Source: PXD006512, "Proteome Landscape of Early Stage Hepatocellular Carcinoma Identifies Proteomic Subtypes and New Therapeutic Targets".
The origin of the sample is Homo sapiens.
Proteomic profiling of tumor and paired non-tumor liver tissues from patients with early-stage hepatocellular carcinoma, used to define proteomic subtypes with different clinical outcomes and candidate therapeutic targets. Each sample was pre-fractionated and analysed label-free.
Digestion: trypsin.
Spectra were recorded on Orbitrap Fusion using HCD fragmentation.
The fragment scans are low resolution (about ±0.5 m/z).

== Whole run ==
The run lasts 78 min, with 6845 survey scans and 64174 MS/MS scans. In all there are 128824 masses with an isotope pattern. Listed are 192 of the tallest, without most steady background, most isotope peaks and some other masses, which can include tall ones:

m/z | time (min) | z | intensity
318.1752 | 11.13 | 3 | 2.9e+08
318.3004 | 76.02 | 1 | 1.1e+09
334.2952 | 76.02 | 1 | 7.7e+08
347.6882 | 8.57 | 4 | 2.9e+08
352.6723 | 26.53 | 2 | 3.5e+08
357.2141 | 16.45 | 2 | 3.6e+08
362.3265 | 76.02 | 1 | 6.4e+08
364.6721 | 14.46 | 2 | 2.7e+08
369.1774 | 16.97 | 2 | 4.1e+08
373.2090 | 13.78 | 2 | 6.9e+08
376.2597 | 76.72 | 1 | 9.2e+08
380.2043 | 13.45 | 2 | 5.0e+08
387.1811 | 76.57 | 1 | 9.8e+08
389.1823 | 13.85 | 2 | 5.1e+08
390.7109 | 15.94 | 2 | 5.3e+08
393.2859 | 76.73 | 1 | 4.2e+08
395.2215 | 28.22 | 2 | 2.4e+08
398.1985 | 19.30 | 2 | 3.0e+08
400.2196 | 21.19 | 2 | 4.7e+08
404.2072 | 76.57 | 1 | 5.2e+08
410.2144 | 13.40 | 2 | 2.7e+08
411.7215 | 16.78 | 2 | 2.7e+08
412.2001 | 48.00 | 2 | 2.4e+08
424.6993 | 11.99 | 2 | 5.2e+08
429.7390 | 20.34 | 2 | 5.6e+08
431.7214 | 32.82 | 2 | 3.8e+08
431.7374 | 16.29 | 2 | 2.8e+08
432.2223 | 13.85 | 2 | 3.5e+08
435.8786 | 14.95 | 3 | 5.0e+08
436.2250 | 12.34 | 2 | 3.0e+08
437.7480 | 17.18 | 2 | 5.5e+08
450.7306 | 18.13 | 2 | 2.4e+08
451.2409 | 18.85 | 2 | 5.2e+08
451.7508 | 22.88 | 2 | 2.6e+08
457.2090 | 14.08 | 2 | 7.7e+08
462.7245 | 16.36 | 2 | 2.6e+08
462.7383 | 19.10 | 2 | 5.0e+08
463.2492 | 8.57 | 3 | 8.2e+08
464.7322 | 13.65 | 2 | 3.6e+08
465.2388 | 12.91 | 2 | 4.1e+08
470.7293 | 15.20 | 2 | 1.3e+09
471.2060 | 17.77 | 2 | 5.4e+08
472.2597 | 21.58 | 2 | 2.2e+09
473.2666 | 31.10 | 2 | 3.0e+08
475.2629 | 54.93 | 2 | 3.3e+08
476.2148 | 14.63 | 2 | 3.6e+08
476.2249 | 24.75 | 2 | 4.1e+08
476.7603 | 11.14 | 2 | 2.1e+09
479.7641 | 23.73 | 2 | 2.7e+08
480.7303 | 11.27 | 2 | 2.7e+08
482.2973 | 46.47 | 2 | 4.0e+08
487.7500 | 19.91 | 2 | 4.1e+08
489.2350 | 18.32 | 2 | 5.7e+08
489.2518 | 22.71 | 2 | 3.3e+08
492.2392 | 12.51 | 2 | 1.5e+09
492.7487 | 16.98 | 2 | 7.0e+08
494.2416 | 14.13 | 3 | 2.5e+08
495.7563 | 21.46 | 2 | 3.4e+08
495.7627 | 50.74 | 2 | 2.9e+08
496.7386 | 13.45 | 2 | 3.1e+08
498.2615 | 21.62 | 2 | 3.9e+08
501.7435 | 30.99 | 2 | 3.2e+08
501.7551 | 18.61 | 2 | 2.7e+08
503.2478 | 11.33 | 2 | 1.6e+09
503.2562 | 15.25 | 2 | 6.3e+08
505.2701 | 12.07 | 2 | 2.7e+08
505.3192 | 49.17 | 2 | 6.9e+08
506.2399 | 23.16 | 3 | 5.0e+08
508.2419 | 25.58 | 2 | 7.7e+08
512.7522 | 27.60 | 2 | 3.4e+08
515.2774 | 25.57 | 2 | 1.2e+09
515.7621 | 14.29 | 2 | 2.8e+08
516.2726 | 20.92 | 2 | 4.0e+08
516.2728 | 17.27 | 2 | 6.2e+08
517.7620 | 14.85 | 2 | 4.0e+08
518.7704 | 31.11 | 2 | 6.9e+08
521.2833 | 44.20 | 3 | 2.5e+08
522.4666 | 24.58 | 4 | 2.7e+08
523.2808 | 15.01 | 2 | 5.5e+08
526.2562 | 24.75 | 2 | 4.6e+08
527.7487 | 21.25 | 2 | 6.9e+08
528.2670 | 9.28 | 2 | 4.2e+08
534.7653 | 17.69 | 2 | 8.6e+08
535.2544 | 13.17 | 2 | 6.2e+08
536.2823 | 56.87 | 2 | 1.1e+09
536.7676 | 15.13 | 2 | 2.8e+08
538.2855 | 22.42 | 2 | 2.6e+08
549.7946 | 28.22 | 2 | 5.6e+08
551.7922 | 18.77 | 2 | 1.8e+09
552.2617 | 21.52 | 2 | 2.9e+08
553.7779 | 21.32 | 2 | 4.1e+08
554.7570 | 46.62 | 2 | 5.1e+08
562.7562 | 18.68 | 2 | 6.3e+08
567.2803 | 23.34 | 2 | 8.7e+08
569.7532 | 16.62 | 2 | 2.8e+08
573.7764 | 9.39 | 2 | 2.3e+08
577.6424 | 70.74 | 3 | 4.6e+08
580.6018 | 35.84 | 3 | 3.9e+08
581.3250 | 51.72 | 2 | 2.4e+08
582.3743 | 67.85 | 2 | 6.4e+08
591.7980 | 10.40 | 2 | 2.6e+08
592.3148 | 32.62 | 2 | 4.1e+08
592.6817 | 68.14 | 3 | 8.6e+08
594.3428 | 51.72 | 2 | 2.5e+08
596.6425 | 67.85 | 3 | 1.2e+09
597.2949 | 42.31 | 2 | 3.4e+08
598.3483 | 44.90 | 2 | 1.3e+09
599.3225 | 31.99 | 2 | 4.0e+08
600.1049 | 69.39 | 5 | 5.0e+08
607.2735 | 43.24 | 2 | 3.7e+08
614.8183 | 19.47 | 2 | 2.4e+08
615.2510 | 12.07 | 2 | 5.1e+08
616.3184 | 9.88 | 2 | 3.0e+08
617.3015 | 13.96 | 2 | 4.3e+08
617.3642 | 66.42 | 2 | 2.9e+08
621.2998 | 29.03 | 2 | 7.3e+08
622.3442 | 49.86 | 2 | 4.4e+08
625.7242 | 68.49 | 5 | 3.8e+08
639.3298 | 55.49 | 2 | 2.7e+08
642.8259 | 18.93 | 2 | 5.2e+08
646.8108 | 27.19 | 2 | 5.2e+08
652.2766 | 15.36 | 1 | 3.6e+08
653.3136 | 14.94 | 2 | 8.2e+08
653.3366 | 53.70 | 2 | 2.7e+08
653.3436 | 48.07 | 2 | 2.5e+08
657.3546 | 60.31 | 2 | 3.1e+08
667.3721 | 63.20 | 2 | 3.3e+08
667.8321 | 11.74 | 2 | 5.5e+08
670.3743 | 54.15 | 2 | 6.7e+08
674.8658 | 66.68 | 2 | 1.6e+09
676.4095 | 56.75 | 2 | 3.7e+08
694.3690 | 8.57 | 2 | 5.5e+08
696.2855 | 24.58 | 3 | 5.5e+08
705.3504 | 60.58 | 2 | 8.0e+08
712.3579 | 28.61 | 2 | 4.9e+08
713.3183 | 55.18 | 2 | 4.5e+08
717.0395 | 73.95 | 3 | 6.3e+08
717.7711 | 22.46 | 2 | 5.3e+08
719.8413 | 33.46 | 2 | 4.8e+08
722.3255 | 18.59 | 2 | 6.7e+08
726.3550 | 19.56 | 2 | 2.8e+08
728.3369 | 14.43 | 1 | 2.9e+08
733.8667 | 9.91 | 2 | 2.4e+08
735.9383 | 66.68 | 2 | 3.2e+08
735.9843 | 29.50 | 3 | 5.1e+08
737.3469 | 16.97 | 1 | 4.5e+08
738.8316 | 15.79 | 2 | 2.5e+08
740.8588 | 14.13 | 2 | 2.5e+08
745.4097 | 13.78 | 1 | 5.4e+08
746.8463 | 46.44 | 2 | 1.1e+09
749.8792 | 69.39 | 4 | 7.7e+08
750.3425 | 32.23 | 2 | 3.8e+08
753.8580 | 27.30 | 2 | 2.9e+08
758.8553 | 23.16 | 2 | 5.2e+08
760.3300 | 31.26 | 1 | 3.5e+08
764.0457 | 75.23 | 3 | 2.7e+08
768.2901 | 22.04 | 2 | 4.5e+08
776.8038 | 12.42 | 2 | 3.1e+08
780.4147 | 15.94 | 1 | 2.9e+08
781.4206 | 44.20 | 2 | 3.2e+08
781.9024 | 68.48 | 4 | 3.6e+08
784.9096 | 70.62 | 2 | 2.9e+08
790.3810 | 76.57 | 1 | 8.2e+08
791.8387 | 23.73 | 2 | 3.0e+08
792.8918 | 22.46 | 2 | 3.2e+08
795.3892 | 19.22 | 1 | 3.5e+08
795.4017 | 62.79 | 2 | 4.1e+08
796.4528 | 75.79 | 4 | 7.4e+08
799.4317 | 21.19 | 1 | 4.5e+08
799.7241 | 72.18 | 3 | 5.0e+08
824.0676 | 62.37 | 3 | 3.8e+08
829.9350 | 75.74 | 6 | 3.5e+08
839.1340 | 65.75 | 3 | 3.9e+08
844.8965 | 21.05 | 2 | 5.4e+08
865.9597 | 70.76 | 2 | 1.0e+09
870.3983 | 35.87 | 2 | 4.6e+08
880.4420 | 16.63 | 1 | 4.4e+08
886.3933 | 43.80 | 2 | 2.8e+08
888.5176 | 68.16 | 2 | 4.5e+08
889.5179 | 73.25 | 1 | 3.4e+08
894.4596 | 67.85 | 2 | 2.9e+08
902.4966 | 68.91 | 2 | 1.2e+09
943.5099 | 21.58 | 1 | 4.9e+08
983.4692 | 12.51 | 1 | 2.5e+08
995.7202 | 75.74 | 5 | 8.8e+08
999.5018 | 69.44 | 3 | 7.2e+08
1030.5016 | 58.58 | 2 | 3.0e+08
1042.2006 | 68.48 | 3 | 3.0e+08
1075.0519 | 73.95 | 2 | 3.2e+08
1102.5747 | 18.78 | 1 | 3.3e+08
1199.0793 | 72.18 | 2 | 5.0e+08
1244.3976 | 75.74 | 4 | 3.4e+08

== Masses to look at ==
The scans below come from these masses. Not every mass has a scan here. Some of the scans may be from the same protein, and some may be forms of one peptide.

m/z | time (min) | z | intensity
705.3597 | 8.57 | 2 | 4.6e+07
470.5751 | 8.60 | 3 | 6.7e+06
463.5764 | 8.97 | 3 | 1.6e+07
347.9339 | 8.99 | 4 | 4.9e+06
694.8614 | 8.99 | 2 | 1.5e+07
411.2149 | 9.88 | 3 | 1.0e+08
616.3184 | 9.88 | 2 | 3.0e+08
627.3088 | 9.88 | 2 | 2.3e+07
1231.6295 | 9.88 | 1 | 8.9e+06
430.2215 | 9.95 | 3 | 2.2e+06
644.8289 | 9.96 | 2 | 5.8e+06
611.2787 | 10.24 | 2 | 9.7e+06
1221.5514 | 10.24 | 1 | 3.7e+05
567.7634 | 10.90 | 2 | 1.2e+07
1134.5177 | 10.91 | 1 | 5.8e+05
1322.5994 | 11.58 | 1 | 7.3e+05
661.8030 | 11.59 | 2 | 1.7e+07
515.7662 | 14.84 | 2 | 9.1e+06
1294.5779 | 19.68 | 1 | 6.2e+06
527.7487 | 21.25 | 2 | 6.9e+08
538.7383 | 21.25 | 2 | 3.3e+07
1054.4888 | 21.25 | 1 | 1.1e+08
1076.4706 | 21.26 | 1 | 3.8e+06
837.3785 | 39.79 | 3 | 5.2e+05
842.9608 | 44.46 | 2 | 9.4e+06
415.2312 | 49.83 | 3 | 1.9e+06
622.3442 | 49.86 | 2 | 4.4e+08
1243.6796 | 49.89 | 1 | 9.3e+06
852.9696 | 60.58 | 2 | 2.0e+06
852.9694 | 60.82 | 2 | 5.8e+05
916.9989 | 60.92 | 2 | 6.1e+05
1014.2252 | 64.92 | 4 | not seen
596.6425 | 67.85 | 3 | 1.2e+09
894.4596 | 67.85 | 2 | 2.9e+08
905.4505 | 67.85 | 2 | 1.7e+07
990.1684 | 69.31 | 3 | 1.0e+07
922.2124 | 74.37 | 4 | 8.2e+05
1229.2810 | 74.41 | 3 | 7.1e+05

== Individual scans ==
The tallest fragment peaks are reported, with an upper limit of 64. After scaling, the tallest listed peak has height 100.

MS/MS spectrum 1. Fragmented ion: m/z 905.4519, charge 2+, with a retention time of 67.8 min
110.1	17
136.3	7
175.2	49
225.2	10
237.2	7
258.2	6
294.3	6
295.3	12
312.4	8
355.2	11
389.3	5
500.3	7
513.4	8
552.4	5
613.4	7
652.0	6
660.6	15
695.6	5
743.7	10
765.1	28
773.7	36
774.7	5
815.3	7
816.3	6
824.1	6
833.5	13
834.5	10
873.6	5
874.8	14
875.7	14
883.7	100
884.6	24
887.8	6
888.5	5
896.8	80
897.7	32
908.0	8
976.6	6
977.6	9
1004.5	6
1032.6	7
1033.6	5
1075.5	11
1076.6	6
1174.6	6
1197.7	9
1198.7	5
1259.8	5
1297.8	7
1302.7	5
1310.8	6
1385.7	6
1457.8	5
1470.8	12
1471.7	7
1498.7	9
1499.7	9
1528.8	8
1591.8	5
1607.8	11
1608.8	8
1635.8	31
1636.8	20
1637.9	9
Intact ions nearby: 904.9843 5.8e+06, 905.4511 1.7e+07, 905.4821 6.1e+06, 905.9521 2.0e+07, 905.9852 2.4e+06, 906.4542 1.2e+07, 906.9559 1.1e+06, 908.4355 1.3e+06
Candidate peptides: unidentified

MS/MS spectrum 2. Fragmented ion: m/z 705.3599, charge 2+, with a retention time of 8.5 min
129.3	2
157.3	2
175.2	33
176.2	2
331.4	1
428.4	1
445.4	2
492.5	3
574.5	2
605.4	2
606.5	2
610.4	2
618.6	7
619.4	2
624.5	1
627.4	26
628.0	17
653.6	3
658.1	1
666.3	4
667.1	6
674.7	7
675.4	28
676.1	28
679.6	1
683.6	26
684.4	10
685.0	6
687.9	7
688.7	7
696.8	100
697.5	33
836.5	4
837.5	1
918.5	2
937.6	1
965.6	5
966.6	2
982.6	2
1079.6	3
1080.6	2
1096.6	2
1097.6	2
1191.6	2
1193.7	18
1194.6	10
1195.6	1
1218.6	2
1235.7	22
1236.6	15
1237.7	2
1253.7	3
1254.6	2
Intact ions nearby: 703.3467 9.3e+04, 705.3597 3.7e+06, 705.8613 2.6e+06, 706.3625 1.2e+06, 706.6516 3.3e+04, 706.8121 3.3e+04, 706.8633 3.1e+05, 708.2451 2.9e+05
Candidate peptides:
* IKVENTEENRR with a sodium ion in place of a proton (+21.982 Da) (unlocalised) | strong
From: Fructose-bisphosphate aldolase B (ALDOB, P05062)
Labelled peaks: 157.3 -> y1-H2O, 175.2 -> y1, 445.4 -> y3, 492.5 -> b4, 696.8 -> prec-H2O++, 836.5 -> b7, 837.5 -> b7 iso1, 918.5 -> y7, 965.6 -> b8, 966.6 -> b8 iso1, 1079.6 -> b9, 1080.6 -> b9 iso1, 1235.7 -> b10, 1236.6 -> b10 iso1

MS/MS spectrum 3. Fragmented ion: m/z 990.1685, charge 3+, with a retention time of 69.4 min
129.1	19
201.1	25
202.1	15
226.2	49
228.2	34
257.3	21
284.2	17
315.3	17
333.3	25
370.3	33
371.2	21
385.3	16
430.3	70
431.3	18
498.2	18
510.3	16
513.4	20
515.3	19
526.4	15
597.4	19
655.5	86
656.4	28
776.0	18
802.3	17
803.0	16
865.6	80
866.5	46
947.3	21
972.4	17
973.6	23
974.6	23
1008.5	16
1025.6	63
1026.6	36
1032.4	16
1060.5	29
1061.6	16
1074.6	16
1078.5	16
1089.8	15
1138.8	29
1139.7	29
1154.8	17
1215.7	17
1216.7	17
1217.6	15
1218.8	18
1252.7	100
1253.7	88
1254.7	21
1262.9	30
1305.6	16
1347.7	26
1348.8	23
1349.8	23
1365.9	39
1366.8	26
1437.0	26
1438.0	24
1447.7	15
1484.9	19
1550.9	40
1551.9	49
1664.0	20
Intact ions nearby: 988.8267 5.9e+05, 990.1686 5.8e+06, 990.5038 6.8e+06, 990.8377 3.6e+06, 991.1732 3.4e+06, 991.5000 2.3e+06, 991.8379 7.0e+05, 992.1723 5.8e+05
Candidate peptides:
* LSGGMSEEDATLNLNAINLC(+57.02)PLPKPWK | very strong
From: Fructose-bisphosphate aldolase B (ALDOB, P05062)
Labelled peaks: 129.1 -> y1-H2O, 201.1 -> b2, 315.3 -> b4, 333.3 -> y2, 430.3 -> y3, 431.3 -> y3 iso1, 513.4 -> y8++, 515.3 -> b6-H2O, 655.5 -> y5, 656.4 -> y5 iso1, 776.0 -> y13++, 802.3 -> b16++, 865.6 -> y7, 866.5 -> y7 iso1, 972.4 -> b19++, 1008.5 -> y8-NH3, 1025.6 -> y8, 1026.6 -> y8 iso1, 1032.4 -> y18++, 1060.5 -> b11-H2O, 1061.6 -> b11-H2O iso1, 1078.5 -> b11, 1089.8 -> y19++, 1138.8 -> y9, 1218.8 -> y21++, 1252.7 -> y10, 1253.7 -> y10 iso1, 1305.6 -> b13, 1365.9 -> y11, 1366.8 -> y11 iso1, 1437.0 -> y12, 1438.0 -> y12 iso1, 1550.9 -> y13, 1664.0 -> y14

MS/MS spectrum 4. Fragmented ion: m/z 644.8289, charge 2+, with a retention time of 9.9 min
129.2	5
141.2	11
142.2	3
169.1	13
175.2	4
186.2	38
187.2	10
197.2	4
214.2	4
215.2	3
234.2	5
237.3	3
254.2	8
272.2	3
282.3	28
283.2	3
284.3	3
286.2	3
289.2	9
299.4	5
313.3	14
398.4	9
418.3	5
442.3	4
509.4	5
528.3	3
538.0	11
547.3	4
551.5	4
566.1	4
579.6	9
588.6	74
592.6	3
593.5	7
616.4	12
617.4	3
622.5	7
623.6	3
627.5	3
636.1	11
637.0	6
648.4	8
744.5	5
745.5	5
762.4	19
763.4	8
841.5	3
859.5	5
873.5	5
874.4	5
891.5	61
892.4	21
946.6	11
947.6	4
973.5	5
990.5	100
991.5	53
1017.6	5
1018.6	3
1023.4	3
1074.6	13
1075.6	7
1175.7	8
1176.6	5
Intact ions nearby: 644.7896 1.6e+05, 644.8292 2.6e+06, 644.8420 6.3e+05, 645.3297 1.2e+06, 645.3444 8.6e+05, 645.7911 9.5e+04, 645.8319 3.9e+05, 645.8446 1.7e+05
Candidate peptides:
* IK(+57.02)VENTEENR | strong
From: Fructose-bisphosphate aldolase B (ALDOB, P05062)
Labelled peaks: 175.2 -> y1, 272.2 -> y2-NH3, 282.3 -> b2-NH3, 289.2 -> y2, 299.4 -> b2, 398.4 -> b3, 418.3 -> y3, 509.4 -> b4-H2O, 547.3 -> y4, 579.6 -> y9-H2O++, 588.6 -> y9++, 636.1 -> prec-H2O++, 648.4 -> y5, 744.5 -> y6-H2O, 762.4 -> y6, 763.4 -> y6 iso1, 873.5 -> y7-H2O, 891.5 -> y7, 892.4 -> y7 iso1, 973.5 -> y8-NH3, 990.5 -> y8, 991.5 -> y8 iso1, 1175.7 -> y9, 1176.6 -> y9 iso1

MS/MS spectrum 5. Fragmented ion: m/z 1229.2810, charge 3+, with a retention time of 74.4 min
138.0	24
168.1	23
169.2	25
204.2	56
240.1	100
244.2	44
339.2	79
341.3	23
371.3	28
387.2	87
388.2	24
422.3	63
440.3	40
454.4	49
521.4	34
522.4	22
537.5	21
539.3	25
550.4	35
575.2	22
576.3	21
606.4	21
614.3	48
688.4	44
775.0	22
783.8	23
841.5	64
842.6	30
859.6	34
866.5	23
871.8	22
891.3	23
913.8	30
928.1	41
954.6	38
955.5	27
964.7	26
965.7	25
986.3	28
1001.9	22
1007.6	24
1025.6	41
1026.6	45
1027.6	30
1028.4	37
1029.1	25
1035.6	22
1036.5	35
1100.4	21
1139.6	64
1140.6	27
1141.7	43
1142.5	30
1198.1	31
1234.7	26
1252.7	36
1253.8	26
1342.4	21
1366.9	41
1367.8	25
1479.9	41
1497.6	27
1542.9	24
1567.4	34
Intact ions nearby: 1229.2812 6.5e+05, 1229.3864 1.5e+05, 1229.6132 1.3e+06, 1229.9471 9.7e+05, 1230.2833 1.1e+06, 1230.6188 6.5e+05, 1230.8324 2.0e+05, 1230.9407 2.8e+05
Candidate peptides:
* TVPAAVPGIC(+57.02)FLSGGM(+15.99)SEEDATLNLNAINLC(+57.02)PLPK | strong
From: Fructose-bisphosphate aldolase B (ALDOB, P05062)
Labelled peaks: 244.2 -> y2, 341.3 -> a4, 422.3 -> b5-H2O, 440.3 -> b5, 454.4 -> y4, 521.4 -> b6-H2O, 539.3 -> b6, 614.3 -> y5, 841.5 -> y7, 842.6 -> y7 iso1, 954.6 -> y8, 955.5 -> y8 iso1, 1007.6 -> y9-H2O, 1025.6 -> y9, 1139.6 -> y10, 1140.6 -> y10 iso1, 1234.7 -> y11-H2O, 1252.7 -> y11, 1253.8 -> y11 iso1, 1366.9 -> y12 or b27++, 1479.9 -> y13, 1497.6 -> y27++

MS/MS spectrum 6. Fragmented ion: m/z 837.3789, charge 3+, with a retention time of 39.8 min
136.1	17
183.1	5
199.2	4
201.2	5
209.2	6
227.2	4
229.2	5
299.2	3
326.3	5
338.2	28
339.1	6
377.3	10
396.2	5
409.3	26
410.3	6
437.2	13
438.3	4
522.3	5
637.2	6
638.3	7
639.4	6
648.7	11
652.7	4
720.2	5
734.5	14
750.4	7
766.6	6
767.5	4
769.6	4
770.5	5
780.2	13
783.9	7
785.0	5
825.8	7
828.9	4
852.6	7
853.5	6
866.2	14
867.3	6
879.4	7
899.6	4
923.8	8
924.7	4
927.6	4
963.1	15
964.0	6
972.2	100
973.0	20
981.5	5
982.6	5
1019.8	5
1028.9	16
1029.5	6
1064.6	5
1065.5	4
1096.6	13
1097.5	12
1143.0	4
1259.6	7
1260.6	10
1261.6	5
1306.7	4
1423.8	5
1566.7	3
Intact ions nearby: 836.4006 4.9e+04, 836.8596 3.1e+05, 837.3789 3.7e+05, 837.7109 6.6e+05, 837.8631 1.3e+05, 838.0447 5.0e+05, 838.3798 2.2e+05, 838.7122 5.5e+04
Candidate peptides:
* EPEVIPDGDHDLEHC(+57.02)QYVTEK | very strong
From: Fructose-bisphosphate aldolase B (ALDOB, P05062)
Labelled peaks: 136.1 -> imm Y, 199.2 -> a2, 209.2 -> b2-H2O, 227.2 -> b2, 338.2 -> b3-H2O, 377.3 -> y3, 437.2 -> b4-H2O, 438.3 -> b4-H2O iso1, 648.7 -> y16+++, 750.4 -> y6-NH3, 780.2 -> y12++ or b7, 866.2 -> y14++, 923.8 -> y15++, 963.1 -> y16-H2O++, 972.2 -> y16++, 1028.9 -> y17++, 1064.6 -> y8, 1065.5 -> y8 iso1, 1306.7 -> y10

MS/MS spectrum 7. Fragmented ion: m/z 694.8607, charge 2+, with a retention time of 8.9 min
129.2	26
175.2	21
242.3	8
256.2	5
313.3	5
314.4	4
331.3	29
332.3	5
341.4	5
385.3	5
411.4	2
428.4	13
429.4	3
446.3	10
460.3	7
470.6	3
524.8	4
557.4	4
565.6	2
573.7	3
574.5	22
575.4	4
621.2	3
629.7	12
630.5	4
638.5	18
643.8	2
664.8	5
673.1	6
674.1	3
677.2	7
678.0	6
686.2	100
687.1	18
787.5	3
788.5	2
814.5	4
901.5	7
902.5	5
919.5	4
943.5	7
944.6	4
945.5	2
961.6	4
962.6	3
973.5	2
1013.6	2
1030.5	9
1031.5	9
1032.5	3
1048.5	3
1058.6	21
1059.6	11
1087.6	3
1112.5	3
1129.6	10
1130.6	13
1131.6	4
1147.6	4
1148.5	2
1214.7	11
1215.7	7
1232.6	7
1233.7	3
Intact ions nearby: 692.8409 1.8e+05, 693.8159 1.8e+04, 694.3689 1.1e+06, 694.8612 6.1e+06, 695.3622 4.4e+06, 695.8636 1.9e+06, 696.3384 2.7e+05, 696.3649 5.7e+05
Against scan 2, this peptide measures about 21.00 Da lighter. The peaks in common include that scan's y1. Moved by the same mass: scan 2's b9 to 1058.6, b10 to 1214.7.
Candidate peptides:
* IKVENTEEN(+0.98)RR | very strong
From: Fructose-bisphosphate aldolase B (ALDOB, P05062)
Labelled peaks: 175.2 -> y1, 242.3 -> b2, 331.3 -> y2, 341.4 -> b3, 428.4 -> y3-H2O, 446.3 -> y3, 460.3 -> y7++, 557.4 -> y4-H2O, 574.5 -> y9++, 638.5 -> y10++, 686.2 -> prec-H2O++, 787.5 -> y6-H2O, 814.5 -> b7, 901.5 -> y7-H2O, 919.5 -> y7, 943.5 -> b8, 944.6 -> b8 iso1, 1030.5 -> y8-H2O or a9, 1031.5 -> y8-NH3, 1032.5 -> y8-NH3 iso1, 1048.5 -> y8, 1058.6 -> b9, 1059.6 -> b9 iso1, 1129.6 -> y9-H2O, 1130.6 -> y9-NH3, 1131.6 -> y9-NH3 iso1, 1147.6 -> y9, 1148.5 -> y9 iso1, 1214.7 -> b10, 1215.7 -> b10 iso1

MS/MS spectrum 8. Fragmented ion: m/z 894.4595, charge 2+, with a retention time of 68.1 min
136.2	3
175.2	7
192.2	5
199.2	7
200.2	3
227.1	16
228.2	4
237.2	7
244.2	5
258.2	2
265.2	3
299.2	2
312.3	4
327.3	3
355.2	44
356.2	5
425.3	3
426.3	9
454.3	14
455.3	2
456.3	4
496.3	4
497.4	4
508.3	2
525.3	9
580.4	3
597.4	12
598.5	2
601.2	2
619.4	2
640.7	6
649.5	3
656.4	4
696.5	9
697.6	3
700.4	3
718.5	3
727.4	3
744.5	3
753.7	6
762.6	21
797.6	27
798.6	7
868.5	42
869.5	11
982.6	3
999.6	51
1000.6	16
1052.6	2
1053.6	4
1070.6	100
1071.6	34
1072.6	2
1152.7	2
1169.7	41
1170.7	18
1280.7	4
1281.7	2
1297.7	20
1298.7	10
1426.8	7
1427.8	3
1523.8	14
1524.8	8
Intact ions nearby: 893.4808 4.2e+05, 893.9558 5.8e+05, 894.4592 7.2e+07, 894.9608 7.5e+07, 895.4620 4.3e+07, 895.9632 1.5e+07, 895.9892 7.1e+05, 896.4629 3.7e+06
Candidate peptides:
* YTPEQVAMATVTALHR | very strong
From: Fructose-bisphosphate aldolase B (ALDOB, P05062)
Labelled peaks: 175.2 -> y1, 237.2 -> a2, 265.2 -> b2, 312.3 -> y2, 425.3 -> y3, 496.3 -> y4, 580.4 -> y5-NH3, 597.4 -> y5, 598.5 -> y5 iso1, 601.2 -> b5-H2O, 619.4 -> b5, 649.5 -> y12++, 696.5 -> y6, 697.6 -> y6 iso1, 700.4 -> b6-H2O, 718.5 -> b6, 762.6 -> y14++, 797.6 -> y7, 798.6 -> y7 iso1, 868.5 -> y8, 869.5 -> y8 iso1, 982.6 -> y9-NH3, 999.6 -> y9, 1000.6 -> y9 iso1, 1052.6 -> y10-H2O, 1053.6 -> y10-NH3, 1070.6 -> y10, 1071.6 -> y10 iso1, 1152.7 -> y11-NH3, 1169.7 -> y11, 1170.7 -> y11 iso1, 1280.7 -> y12-NH3, 1281.7 -> y12-NH3 iso1, 1297.7 -> y12, 1298.7 -> y12 iso1, 1426.8 -> y13, 1427.8 -> y13 iso1, 1523.8 -> y14, 1524.8 -> y14 iso1

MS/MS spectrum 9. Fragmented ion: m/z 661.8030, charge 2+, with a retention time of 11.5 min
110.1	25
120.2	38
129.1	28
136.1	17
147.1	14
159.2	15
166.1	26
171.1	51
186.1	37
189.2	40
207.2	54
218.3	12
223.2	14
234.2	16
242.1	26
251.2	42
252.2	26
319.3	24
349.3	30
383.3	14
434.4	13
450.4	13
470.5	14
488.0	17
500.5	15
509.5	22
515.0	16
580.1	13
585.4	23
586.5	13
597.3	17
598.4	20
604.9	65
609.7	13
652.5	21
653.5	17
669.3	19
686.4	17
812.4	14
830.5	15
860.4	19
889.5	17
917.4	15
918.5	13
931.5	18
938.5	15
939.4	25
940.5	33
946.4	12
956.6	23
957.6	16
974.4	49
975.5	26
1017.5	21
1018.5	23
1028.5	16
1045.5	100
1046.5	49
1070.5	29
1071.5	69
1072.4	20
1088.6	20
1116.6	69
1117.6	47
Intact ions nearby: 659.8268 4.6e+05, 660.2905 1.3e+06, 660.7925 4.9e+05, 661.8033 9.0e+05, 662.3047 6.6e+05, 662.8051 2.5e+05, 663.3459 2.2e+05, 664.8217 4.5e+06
Candidate peptides:
* GQYVHTGSSGAAST | very strong
From: Fructose-bisphosphate aldolase B (ALDOB, P05062)
Labelled peaks: 110.1 -> imm H, 120.2 -> y1, 136.1 -> imm Y, 186.1 -> b2, 189.2 -> y2-H2O, 207.2 -> y2, 349.3 -> y4, 488.0 -> y11++ or b10++, 585.4 -> b5, 669.3 -> b6-NH3, 686.4 -> b6, 812.4 -> b8-H2O, 830.5 -> b8, 889.5 -> a9, 917.4 -> b9, 974.4 -> y11 or b10, 1017.5 -> a11, 1028.5 -> b11-NH3, 1045.5 -> b11, 1046.5 -> b11 iso1, 1088.6 -> a12, 1116.6 -> b12, 1117.6 -> b12 iso1

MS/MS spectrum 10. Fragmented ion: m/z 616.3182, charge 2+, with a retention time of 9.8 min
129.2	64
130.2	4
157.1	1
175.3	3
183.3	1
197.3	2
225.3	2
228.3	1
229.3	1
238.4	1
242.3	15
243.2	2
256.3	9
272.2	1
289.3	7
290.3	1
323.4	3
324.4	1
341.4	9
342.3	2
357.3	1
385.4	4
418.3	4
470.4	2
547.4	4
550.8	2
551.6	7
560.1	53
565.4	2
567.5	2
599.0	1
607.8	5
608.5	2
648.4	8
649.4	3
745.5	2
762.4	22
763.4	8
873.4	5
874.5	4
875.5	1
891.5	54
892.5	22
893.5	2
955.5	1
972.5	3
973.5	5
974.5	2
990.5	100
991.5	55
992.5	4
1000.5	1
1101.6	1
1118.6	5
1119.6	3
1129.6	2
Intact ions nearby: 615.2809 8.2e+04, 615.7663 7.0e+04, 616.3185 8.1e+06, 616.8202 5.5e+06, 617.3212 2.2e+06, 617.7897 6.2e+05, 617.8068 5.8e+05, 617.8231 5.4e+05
Against scan 4, the neutral mass is about 57.02 Da lighter. The peaks in common include that scan's y1, y2, y3, y4, y5, y6, y7 and y8. Shifted by that mass, divided by the ion's charge: scan 4's b2 to 242.3, b3 to 341.4, y9 to 1118.6, y9++ to 560.1.
Candidate peptides:
* IKVENTEENR | very strong
From: Fructose-bisphosphate aldolase B (ALDOB, P05062)
Labelled peaks: 175.3 -> y1, 225.3 -> b2-NH3, 242.3 -> b2, 289.3 -> y2, 323.4 -> b3-H2O, 341.4 -> b3, 418.3 -> y3, 547.4 -> y4, 560.1 -> y9++, 648.4 -> y5, 649.4 -> y5 iso1, 745.5 -> y6-NH3, 762.4 -> y6, 763.4 -> y6 iso1, 873.4 -> y7-H2O, 891.5 -> y7, 892.5 -> y7 iso1, 972.5 -> y8-H2O, 973.5 -> y8-NH3, 974.5 -> y8-NH3 iso1, 990.5 -> y8, 991.5 -> y8 iso1, 1118.6 -> y9, 1119.6 -> y9 iso1

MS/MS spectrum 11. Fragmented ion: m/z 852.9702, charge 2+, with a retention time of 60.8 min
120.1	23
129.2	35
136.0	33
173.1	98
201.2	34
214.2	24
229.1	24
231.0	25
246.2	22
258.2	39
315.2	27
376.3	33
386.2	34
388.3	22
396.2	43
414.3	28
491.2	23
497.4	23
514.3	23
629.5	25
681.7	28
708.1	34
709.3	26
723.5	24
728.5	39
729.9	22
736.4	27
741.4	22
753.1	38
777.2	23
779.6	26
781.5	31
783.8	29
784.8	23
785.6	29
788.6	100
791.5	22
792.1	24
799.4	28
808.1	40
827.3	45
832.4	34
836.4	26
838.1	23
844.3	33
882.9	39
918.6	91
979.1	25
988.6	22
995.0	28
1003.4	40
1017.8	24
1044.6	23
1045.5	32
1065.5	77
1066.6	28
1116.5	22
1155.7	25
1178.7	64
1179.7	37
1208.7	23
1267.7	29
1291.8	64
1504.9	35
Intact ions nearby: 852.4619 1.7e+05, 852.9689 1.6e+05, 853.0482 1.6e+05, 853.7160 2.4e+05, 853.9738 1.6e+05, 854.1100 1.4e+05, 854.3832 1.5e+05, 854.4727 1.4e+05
Candidate peptides:
* SIGGVILFHETLYQK | very strong
From: Fructose-bisphosphate aldolase B (ALDOB, P05062)
Labelled peaks: 120.1 -> imm F, 129.2 -> y1-H2O, 136.0 -> imm Y, 173.1 -> a2, 201.2 -> b2, 258.2 -> b3, 315.2 -> b4, 414.3 -> b5, 753.1 -> y13++, 781.5 -> y6, 844.3 -> prec-H2O++, 918.6 -> y7, 1065.5 -> y8, 1066.6 -> y8 iso1, 1178.7 -> y9, 1179.7 -> y9 iso1, 1267.7 -> b12, 1291.8 -> y10, 1504.9 -> y13

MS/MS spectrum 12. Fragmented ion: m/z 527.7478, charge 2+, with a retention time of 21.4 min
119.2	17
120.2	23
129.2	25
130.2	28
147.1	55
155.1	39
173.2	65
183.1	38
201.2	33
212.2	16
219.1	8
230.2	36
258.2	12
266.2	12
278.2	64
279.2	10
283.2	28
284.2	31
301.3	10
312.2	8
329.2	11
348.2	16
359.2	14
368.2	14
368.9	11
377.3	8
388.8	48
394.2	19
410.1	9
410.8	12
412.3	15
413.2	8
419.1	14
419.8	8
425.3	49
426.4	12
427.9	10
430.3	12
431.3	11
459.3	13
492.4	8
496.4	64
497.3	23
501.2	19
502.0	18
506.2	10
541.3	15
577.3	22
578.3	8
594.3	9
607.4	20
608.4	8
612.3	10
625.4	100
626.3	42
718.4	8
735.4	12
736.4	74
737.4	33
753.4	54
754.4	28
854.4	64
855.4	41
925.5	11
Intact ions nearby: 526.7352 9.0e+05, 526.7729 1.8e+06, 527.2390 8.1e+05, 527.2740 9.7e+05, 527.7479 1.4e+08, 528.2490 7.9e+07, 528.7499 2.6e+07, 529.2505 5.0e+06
Candidate peptides:
* EATQEAFMK | very strong
From: Fructose-bisphosphate aldolase B (ALDOB, P05062)
Labelled peaks: 120.2 -> imm F, 129.2 -> y1-H2O, 130.2 -> y1-NH3, 147.1 -> y1, 173.2 -> a2, 183.1 -> b2-H2O, 201.2 -> b2, 278.2 -> y2, 284.2 -> b3-H2O, 377.3 -> y6++, 412.3 -> b4-H2O, 425.3 -> y3, 426.4 -> y3 iso1, 427.9 -> y7++, 430.3 -> b4, 496.4 -> y4, 497.3 -> y4 iso1, 541.3 -> b5-H2O, 607.4 -> y5-H2O, 608.4 -> y5-H2O iso1, 612.3 -> b6-H2O, 625.4 -> y5, 626.3 -> y5 iso1, 735.4 -> y6-H2O, 753.4 -> y6, 754.4 -> y6 iso1, 854.4 -> y7, 855.4 -> y7 iso1, 925.5 -> y8

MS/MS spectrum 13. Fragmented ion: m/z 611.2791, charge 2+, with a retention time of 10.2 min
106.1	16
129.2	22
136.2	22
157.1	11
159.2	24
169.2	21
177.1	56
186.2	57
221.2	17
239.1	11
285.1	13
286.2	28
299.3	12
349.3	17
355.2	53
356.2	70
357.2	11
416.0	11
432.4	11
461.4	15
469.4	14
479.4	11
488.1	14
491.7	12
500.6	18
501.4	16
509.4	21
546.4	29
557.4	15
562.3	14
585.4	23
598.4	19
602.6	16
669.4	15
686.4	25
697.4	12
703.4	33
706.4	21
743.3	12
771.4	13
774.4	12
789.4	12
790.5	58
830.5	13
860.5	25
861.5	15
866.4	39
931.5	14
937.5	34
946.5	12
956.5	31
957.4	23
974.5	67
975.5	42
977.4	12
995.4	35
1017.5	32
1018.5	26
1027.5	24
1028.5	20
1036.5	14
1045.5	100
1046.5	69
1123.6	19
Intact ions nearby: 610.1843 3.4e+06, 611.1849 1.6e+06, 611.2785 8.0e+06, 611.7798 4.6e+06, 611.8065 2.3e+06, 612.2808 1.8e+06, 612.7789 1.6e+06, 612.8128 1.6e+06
Against scan 9, this peptide measures about 101.05 Da lighter. Shared peaks include that scan's b2, b5, b6, b8 and b11. Moved by the same mass: that scan's y2 to 106.1 (y1 here).
Candidate peptides:
* GQYVHTGSSGAAS | very strong
From: Fructose-bisphosphate aldolase B (ALDOB, P05062)
Labelled peaks: 106.1 -> y1, 136.2 -> imm Y, 159.2 -> y2-H2O, 169.2 -> b2-NH3, 177.1 -> y2, 186.2 -> b2, 349.3 -> b3, 479.4 -> y6, 557.4 -> a5, 585.4 -> b5, 602.6 -> prec-H2O++, 669.4 -> b6-NH3, 686.4 -> b6, 743.3 -> b7, 774.4 -> y9, 830.5 -> b8, 946.5 -> a10, 956.5 -> b10-H2O, 974.5 -> b10, 975.5 -> b10 iso1, 1027.5 -> b11-H2O, 1036.5 -> y11, 1045.5 -> b11, 1046.5 -> b11 iso1

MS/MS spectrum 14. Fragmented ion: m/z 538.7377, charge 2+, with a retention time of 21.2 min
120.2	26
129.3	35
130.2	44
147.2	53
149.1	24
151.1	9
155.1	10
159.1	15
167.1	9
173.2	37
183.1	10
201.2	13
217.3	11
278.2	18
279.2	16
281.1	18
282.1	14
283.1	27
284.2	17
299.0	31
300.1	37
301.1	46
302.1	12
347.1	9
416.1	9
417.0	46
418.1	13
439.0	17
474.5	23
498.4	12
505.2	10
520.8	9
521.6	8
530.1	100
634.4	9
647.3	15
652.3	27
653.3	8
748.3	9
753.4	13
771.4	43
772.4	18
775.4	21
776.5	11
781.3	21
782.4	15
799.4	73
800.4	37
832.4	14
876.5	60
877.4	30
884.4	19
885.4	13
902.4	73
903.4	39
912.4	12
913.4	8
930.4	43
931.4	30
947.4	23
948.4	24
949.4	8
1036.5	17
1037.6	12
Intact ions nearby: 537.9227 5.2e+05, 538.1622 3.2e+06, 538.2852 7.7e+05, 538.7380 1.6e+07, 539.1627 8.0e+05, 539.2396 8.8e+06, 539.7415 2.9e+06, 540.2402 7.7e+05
Compared with scan 12, the neutral mass is about 21.98 Da heavier. The peaks in common include that scan's b2, y1 and y2. Moved by the same mass, divided by the ion's charge: scan 12's y5 to 647.3, y6 to 775.4, y7 to 876.5, y7++ to 439.0, y8 to 947.4.
Candidate peptides:
* EATQEAFMK with a sodium ion in place of a proton (+21.982 Da); the site is not settled | strong
From: Fructose-bisphosphate aldolase B (ALDOB, P05062)
Labelled peaks: 120.2 -> imm F, 147.2 -> y1, 173.2 -> a2, 183.1 -> b2-H2O, 201.2 -> b2, 278.2 -> y2, 439.0 -> y7++, 474.5 -> y8++, 530.1 -> prec-H2O++, 634.4 -> b6-H2O, 647.3 -> y5, 652.3 -> b6, 653.3 -> b6 iso1, 775.4 -> y6, 776.5 -> y6 iso1, 781.3 -> b7-H2O, 799.4 -> b7, 800.4 -> b7 iso1, 876.5 -> y7, 877.4 -> y7 iso1, 912.4 -> b8-H2O, 930.4 -> b8, 931.4 -> b8 iso1, 947.4 -> y8

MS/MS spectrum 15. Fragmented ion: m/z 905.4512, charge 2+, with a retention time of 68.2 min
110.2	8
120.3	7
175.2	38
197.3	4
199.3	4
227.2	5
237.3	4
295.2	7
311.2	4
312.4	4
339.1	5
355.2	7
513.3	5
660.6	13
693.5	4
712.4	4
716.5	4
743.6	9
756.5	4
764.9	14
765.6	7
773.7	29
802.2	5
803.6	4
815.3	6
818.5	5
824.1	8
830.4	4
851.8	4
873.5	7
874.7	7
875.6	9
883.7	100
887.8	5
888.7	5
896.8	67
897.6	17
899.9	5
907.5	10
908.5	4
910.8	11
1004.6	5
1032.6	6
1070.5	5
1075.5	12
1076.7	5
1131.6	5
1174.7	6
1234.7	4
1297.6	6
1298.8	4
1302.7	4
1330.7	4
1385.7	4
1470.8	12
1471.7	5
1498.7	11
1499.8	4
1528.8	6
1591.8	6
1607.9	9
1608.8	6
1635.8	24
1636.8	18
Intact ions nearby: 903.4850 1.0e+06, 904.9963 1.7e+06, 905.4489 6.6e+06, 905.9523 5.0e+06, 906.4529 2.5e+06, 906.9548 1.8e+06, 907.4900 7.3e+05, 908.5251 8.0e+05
Candidate peptides: no reliable match

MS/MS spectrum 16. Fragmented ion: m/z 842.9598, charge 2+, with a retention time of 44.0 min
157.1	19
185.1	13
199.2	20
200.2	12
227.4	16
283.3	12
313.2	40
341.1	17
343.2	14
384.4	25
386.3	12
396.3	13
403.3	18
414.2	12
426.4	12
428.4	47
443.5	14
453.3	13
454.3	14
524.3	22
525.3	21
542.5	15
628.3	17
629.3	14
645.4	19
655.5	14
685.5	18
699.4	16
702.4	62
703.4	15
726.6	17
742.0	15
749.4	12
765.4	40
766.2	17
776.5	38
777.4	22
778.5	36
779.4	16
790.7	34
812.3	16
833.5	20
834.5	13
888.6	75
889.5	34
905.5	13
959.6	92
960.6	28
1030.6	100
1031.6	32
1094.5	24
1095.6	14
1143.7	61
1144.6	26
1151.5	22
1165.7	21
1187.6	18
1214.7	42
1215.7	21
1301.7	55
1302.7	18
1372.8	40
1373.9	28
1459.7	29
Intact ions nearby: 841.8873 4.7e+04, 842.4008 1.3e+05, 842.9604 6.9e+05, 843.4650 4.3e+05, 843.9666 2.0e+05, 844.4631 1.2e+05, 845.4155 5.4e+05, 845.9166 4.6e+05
Candidate peptides:
* ALQASALAAWGGK(+57.02)AANK | moderate
From: Fructose-bisphosphate aldolase B (ALDOB, P05062), if the peptide is right
Labelled peaks: 157.1 -> a2, 185.1 -> b2, 313.2 -> b3, 384.4 -> b4, 386.3 -> y4-NH3, 403.3 -> y4, 453.3 -> b5-H2O, 454.3 -> b5-NH3, 524.3 -> b6-H2O, 542.5 -> b6, 645.4 -> y6, 655.5 -> b7, 685.5 -> y7-NH3, 702.4 -> y7, 703.4 -> y7 iso1, 726.6 -> b8, 888.6 -> y8, 889.5 -> y8 iso1, 959.6 -> y9, 960.6 -> y9 iso1, 1030.6 -> y10, 1031.6 -> y10 iso1, 1143.7 -> y11, 1144.6 -> y11 iso1, 1214.7 -> y12, 1215.7 -> y12 iso1, 1301.7 -> y13, 1302.7 -> y13 iso1, 1372.8 -> y14, 1373.9 -> y14 iso1

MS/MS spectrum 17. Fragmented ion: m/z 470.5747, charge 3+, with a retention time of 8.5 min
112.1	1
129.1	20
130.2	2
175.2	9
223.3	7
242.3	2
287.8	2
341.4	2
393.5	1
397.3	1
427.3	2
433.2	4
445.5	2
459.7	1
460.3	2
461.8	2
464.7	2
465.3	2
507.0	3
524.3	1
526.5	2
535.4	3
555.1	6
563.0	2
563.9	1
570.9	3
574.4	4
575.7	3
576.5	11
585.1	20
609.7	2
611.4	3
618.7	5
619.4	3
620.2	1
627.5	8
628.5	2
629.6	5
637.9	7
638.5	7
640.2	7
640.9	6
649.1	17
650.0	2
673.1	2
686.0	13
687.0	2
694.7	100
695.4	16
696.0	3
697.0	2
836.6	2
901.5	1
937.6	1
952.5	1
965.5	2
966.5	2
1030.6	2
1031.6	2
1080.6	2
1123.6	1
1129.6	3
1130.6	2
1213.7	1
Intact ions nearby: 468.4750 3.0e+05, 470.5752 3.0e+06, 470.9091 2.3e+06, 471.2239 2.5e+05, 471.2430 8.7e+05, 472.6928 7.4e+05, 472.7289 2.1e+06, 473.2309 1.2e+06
Against scan 7, this peptide measures about 21.00 Da heavier. Shared peaks include that scan's b2, b3 and y1. Shifted by that mass, divided by the ion's charge: that scan's y9++ to 585.1, y10++ to 649.1.
Candidate peptides:
* IKVENTEENRR plus a sodium ion in place of a proton (+21.982 Da), site not determined | strong
From: Fructose-bisphosphate aldolase B (ALDOB, P05062)
Labelled peaks: 175.2 -> y1, 223.3 -> y3++, 242.3 -> b2, 287.8 -> y4++, 341.4 -> b3, 433.2 -> y10+++, 464.7 -> prec-H2O+++, 535.4 -> y8++, 574.4 -> y4, 585.1 -> y9++, 649.1 -> y10++

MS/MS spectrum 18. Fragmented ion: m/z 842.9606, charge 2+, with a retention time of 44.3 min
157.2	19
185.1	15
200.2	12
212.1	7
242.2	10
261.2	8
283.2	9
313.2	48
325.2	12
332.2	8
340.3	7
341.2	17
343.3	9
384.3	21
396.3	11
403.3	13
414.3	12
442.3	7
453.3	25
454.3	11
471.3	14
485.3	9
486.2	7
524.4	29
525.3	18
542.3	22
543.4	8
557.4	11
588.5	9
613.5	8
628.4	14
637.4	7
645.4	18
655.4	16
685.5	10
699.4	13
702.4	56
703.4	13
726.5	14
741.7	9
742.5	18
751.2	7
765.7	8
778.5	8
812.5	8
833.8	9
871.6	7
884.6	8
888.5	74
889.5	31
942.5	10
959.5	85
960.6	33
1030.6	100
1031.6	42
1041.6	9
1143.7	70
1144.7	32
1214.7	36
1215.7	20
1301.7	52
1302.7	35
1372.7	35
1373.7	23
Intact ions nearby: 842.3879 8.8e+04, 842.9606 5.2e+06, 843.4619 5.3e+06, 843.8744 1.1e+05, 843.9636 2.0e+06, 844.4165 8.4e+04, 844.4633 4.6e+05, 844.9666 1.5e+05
Candidate peptides:
* ALQASALAAWGGK(+57.02)AANK | moderate
From: Fructose-bisphosphate aldolase B (ALDOB, P05062), if the peptide is right
Labelled peaks: 157.2 -> a2, 185.1 -> b2, 261.2 -> y2, 313.2 -> b3, 332.2 -> y3, 384.3 -> b4, 403.3 -> y4, 453.3 -> b5-H2O, 471.3 -> b5, 524.4 -> b6-H2O, 542.3 -> b6, 543.4 -> b6 iso1, 588.5 -> y5, 628.4 -> y6-NH3, 637.4 -> b7-H2O, 645.4 -> y6, 655.4 -> b7, 685.5 -> y7-NH3, 702.4 -> y7, 703.4 -> y7 iso1, 726.5 -> b8, 751.2 -> y15++, 871.6 -> y8-NH3, 888.5 -> y8, 889.5 -> y8 iso1, 942.5 -> y9-NH3, 959.5 -> y9, 960.6 -> y9 iso1, 1030.6 -> y10, 1031.6 -> y10 iso1, 1143.7 -> y11, 1144.7 -> y11 iso1, 1214.7 -> y12, 1215.7 -> y12 iso1, 1301.7 -> y13, 1302.7 -> y13 iso1, 1372.7 -> y14, 1373.7 -> y14 iso1

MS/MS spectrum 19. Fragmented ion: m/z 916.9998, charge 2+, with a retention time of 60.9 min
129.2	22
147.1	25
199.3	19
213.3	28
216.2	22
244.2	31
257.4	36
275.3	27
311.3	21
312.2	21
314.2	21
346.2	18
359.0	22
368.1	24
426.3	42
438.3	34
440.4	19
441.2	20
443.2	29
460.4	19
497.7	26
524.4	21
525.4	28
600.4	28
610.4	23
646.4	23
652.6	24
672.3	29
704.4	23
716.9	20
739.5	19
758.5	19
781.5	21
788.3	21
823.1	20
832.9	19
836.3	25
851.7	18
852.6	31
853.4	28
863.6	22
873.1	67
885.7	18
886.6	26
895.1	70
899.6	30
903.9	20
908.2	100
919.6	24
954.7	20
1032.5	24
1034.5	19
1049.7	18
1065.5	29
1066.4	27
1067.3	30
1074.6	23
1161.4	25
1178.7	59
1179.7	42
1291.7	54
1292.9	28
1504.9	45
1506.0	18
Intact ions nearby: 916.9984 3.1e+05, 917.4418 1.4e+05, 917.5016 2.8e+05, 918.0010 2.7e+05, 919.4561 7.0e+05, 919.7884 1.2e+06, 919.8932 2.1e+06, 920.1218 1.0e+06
Against scan 11, this peptide measures about 128.06 Da heavier. Shared peaks include that scan's y6, y8, y9, y10 and y13. Moved by the same mass: that scan's b4 to 443.2 (b5 here).
Candidate peptides:
* QSIGGVILFHETLYQK | very strong
From: Fructose-bisphosphate aldolase B (ALDOB, P05062)
Labelled peaks: 129.2 -> y1-H2O, 147.1 -> y1, 216.2 -> b2, 275.3 -> y2, 311.3 -> b3-H2O, 438.3 -> y3, 443.2 -> b5, 524.4 -> b6-H2O or y8-H2O++, 646.4 -> y10++, 781.5 -> y6, 908.2 -> prec-H2O++, 1065.5 -> y8, 1178.7 -> y9, 1179.7 -> y9 iso1, 1291.7 -> y10, 1292.9 -> y10 iso1, 1504.9 -> y13, 1506.0 -> y13 iso1

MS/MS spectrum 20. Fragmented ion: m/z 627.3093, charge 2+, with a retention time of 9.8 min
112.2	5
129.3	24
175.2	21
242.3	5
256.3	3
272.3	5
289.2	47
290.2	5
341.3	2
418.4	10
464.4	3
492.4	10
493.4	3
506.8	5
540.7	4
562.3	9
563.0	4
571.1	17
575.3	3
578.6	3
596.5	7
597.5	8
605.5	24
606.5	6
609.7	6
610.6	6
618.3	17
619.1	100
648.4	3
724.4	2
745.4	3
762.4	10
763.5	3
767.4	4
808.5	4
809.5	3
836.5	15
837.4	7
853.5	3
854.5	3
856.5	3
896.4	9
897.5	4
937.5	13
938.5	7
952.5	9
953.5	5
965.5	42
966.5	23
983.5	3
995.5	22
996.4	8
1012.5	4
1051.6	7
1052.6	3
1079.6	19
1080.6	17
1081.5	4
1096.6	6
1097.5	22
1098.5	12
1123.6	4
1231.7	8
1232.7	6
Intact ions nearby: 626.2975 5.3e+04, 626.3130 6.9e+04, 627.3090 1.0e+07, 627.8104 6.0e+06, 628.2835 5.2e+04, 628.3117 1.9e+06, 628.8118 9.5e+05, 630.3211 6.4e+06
Against scan 10, the neutral mass is about 21.98 Da heavier. Recurring here: scan 10's b2, b3, y1, y2, y3, y5 and y6. Shifted by that mass, divided by the ion's charge: scan 10's y8 to 1012.5, y9++ to 571.1.
Candidate peptides:
* IKVENTEENR and a sodium ion in place of a proton (+21.982 Da), position not fixed by the fragments | strong
From: Fructose-bisphosphate aldolase B (ALDOB, P05062)
Labelled peaks: 175.2 -> y1, 242.3 -> b2, 289.2 -> y2, 341.3 -> b3, 418.4 -> y3, 464.4 -> a4, 492.4 -> b4, 493.4 -> b4 iso1, 506.8 -> y8++, 571.1 -> y9++, 618.3 -> prec-H2O++, 648.4 -> y5, 745.4 -> y6-NH3, 762.4 -> y6, 763.5 -> y6 iso1, 808.5 -> a7, 836.5 -> b7, 837.4 -> b7 iso1, 896.4 -> y7-NH3, 897.5 -> y7-NH3 iso1, 937.5 -> a8, 965.5 -> b8, 966.5 -> b8 iso1, 995.5 -> y8-NH3, 996.4 -> y8-NH3 iso1, 1012.5 -> y8, 1051.6 -> a9, 1079.6 -> b9, 1123.6 -> y9-NH3

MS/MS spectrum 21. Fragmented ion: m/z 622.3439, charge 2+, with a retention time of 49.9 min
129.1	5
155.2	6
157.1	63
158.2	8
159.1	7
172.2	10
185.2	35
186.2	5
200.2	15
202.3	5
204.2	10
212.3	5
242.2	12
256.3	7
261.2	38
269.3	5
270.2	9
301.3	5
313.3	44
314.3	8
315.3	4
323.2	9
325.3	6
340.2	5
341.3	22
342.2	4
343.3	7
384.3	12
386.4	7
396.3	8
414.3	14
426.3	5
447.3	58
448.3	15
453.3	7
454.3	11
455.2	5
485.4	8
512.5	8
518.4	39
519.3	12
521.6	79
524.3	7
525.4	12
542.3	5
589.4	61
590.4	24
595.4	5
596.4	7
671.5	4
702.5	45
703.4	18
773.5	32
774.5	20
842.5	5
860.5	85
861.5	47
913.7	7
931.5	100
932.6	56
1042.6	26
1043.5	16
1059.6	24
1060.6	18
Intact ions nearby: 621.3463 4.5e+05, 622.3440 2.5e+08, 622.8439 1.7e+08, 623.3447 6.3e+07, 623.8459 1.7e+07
Candidate peptides:
* ALQASALAAWGGK | very strong
From: Fructose-bisphosphate aldolase B (ALDOB, P05062)
Labelled peaks: 129.1 -> y1-H2O, 157.1 -> a2, 185.2 -> b2, 204.2 -> y2, 261.2 -> y3, 313.3 -> b3, 384.3 -> b4, 447.3 -> y4, 448.3 -> y4 iso1, 453.3 -> b5-H2O, 454.3 -> b5-NH3, 518.4 -> y5, 519.3 -> y5 iso1, 524.3 -> b6-H2O, 525.4 -> b6-NH3, 542.3 -> b6, 589.4 -> y6, 590.4 -> y6 iso1, 702.5 -> y7, 703.4 -> y7 iso1, 773.5 -> y8, 774.5 -> y8 iso1, 842.5 -> y9-H2O, 860.5 -> y9, 861.5 -> y9 iso1, 931.5 -> y10, 932.6 -> y10 iso1, 1042.6 -> y11-NH3, 1043.5 -> y11-NH3 iso1, 1059.6 -> y11, 1060.6 -> y11 iso1

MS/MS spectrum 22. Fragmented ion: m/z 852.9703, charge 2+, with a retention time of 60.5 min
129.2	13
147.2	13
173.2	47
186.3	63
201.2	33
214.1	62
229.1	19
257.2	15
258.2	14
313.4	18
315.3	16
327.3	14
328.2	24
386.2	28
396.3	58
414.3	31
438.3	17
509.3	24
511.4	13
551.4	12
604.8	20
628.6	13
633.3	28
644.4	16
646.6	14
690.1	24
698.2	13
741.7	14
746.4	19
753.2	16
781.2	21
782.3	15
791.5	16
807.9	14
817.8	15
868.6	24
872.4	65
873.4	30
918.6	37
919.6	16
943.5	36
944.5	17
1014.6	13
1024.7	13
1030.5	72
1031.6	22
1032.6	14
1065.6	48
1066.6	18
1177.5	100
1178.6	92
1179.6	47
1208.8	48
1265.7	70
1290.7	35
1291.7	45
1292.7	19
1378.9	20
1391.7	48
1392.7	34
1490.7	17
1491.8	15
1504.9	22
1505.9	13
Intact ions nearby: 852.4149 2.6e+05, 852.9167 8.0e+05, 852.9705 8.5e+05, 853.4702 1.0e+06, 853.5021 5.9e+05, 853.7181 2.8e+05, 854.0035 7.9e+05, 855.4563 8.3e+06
Same precursor as scan 11 and at about the same time. The peaks in common include that scan's b2, b4, b5, y7, y8, y10, y13 and y13++.
Candidate peptides:
* SIGGVILFHETLYQK | very strong
From: Fructose-bisphosphate aldolase B (ALDOB, P05062)
Labelled peaks: 129.2 -> y1-H2O, 147.2 -> y1, 173.2 -> a2, 201.2 -> b2, 257.2 -> y2-H2O, 315.3 -> b4, 386.2 -> a5, 396.3 -> b5-H2O, 414.3 -> b5, 438.3 -> y3, 509.3 -> b6-H2O, 551.4 -> y4, 646.6 -> y10++, 753.2 -> y13++, 918.6 -> y7, 919.6 -> y7 iso1, 1065.6 -> y8, 1066.6 -> y8 iso1, 1291.7 -> y10, 1292.7 -> y10 iso1, 1504.9 -> y13, 1505.9 -> y13 iso1

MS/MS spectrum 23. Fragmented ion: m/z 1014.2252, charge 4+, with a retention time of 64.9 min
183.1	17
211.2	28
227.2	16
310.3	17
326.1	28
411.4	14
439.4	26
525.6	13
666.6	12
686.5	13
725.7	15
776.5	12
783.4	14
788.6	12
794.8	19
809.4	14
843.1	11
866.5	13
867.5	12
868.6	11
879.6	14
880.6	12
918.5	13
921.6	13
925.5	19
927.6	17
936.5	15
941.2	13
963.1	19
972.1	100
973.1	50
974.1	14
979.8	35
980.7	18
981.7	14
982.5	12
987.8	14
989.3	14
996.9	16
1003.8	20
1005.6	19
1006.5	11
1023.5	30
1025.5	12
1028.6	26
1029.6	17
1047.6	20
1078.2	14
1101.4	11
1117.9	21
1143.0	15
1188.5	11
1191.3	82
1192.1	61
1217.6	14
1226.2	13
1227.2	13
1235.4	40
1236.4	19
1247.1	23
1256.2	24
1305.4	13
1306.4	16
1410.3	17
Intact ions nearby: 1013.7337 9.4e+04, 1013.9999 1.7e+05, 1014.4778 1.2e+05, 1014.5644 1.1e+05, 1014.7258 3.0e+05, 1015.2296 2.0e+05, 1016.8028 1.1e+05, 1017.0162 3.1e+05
Candidate peptides:
* YASIC(+57.02)QQN(+0.98)GLVPIVEPEVIPDGDHDLEHC(+57.02)QYVTEK | moderate
From: Fructose-bisphosphate aldolase B (ALDOB, P05062), if the peptide is right
Labelled peaks: 927.6 -> y7, 972.1 -> y16++, 1005.6 -> b9-H2O or y26-H2O+++, 1023.5 -> b9, 1028.6 -> y17++, 1047.6 -> b19-H2O++ or y8-NH3, 1078.2 -> y18++, 1143.0 -> y19++, 1191.3 -> y20++ or b22++, 1217.6 -> b11-H2O, 1235.4 -> b11, 1236.4 -> b11 iso1, 1305.4 -> y22++, 1410.3 -> y24++

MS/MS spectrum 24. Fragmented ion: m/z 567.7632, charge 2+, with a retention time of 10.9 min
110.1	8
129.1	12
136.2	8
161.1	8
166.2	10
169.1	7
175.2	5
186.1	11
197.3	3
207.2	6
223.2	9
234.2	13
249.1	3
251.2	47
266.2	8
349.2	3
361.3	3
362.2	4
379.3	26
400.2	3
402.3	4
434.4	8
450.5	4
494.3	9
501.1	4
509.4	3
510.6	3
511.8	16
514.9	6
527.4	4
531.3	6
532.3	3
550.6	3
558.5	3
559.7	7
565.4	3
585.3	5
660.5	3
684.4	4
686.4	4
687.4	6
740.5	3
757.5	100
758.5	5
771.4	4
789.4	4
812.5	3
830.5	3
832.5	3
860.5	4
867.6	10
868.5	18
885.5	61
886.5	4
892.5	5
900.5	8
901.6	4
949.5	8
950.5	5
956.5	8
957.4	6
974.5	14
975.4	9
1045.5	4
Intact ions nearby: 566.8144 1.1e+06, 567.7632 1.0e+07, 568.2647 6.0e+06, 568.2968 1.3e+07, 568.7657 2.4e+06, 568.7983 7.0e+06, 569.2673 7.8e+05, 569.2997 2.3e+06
Relative to scan 13, this peptide measures about 87.03 Da lighter. The peaks in common include that scan's b2, b3, b5, b6, b8, b10 and b11. Shifted by that mass: that scan's y9 to 687.4 (y8 here), y11 to 949.5 (y10 here).
Candidate peptides:
* GQYVHTGSSGAA | very strong
From: Fructose-bisphosphate aldolase B (ALDOB, P05062)
Labelled peaks: 110.1 -> imm H, 136.2 -> imm Y, 161.1 -> y2, 169.1 -> b2-NH3, 186.1 -> b2, 349.2 -> b3, 585.3 -> b5, 686.4 -> b6, 687.4 -> y8, 812.5 -> b8-H2O, 830.5 -> b8, 900.5 -> b9-NH3, 901.6 -> b9-NH3 iso1, 949.5 -> y10, 950.5 -> y10 iso1, 956.5 -> b10-H2O, 974.5 -> b10, 975.4 -> b10 iso1, 1045.5 -> b11

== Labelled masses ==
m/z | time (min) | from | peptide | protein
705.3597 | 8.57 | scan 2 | IKVENTEENRR plus a sodium ion in place of a proton (+21.982 Da), site not determined | ALDOB
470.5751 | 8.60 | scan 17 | IKVENTEENRR and a sodium ion in place of a proton (+21.982 Da), position not fixed by the fragments | ALDOB
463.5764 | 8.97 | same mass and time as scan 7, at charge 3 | IKVENTEEN(+0.98)RR | ALDOB
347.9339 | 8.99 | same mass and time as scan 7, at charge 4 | IKVENTEEN(+0.98)RR | ALDOB
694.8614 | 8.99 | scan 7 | IKVENTEEN(+0.98)RR | ALDOB
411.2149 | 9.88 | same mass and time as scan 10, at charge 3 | IKVENTEENR | ALDOB
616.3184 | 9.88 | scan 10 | IKVENTEENR | ALDOB
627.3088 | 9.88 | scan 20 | IKVENTEENR, carrying a sodium ion in place of a proton (+21.982 Da) at an undetermined site | ALDOB
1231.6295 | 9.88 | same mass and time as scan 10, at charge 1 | IKVENTEENR | ALDOB
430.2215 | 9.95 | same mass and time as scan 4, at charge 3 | IK(+57.02)VENTEENR | ALDOB
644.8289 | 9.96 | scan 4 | IK(+57.02)VENTEENR | ALDOB
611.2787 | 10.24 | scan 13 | GQYVHTGSSGAAS | ALDOB
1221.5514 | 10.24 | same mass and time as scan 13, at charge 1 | GQYVHTGSSGAAS | ALDOB
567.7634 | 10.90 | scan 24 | GQYVHTGSSGAA | ALDOB
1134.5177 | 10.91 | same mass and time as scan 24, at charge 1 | GQYVHTGSSGAA | ALDOB
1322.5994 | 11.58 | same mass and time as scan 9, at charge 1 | GQYVHTGSSGAAST | ALDOB
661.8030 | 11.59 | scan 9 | GQYVHTGSSGAAST | ALDOB
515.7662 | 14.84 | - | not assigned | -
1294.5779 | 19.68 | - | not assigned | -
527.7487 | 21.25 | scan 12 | EATQEAFMK | ALDOB
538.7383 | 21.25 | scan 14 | EATQEAFMK and a sodium ion in place of a proton (+21.982 Da), position not fixed by the fragments | ALDOB
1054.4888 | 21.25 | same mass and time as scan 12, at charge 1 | EATQEAFMK | ALDOB
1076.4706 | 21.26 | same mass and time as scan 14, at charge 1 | EATQEAFMK, carrying a sodium ion in place of a proton (+21.982 Da) at an undetermined site | ALDOB
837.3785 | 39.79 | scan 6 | EPEVIPDGDHDLEHC(+57.02)QYVTEK | ALDOB
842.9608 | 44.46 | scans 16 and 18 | ALQASALAAWGGK(+57.02)AANK (uncertain) | ALDOB, if the peptide is right
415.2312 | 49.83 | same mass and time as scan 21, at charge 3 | ALQASALAAWGGK | ALDOB
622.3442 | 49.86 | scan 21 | ALQASALAAWGGK | ALDOB
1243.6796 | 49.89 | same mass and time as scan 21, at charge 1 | ALQASALAAWGGK | ALDOB
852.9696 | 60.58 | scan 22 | SIGGVILFHETLYQK | ALDOB
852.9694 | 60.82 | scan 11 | SIGGVILFHETLYQK | ALDOB
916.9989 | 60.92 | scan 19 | QSIGGVILFHETLYQK | ALDOB
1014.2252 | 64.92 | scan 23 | YASIC(+57.02)QQN(+0.98)GLVPIVEPEVIPDGDHDLEHC(+57.02)QYVTEK (uncertain) | ALDOB, if the peptide is right
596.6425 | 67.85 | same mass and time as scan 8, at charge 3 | YTPEQVAMATVTALHR | ALDOB
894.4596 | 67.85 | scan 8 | YTPEQVAMATVTALHR | ALDOB
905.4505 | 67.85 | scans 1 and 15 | not assigned | -
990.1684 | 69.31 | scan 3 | LSGGMSEEDATLNLNAINLC(+57.02)PLPKPWK | ALDOB
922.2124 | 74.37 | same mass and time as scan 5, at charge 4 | TVPAAVPGIC(+57.02)FLSGGM(+15.99)SEEDATLNLNAINLC(+57.02)PLPK | ALDOB
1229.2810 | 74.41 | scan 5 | TVPAAVPGIC(+57.02)FLSGGM(+15.99)SEEDATLNLNAINLC(+57.02)PLPK | ALDOB

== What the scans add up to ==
- Scans 2, 3, 4, 5, 6, 7, 8, 9, 10, 11, 12, 13, 14, 17, 19, 20, 21, 22 and 24: 13 peptides of Fructose-bisphosphate aldolase B (ALDOB, P05062). These scans cover residues 47-57, 72-87, 188-208, 244-297, 305-317, 322-330 and 341-354 of its 364 residues. Scans 16, 18 and 23 may belong here too.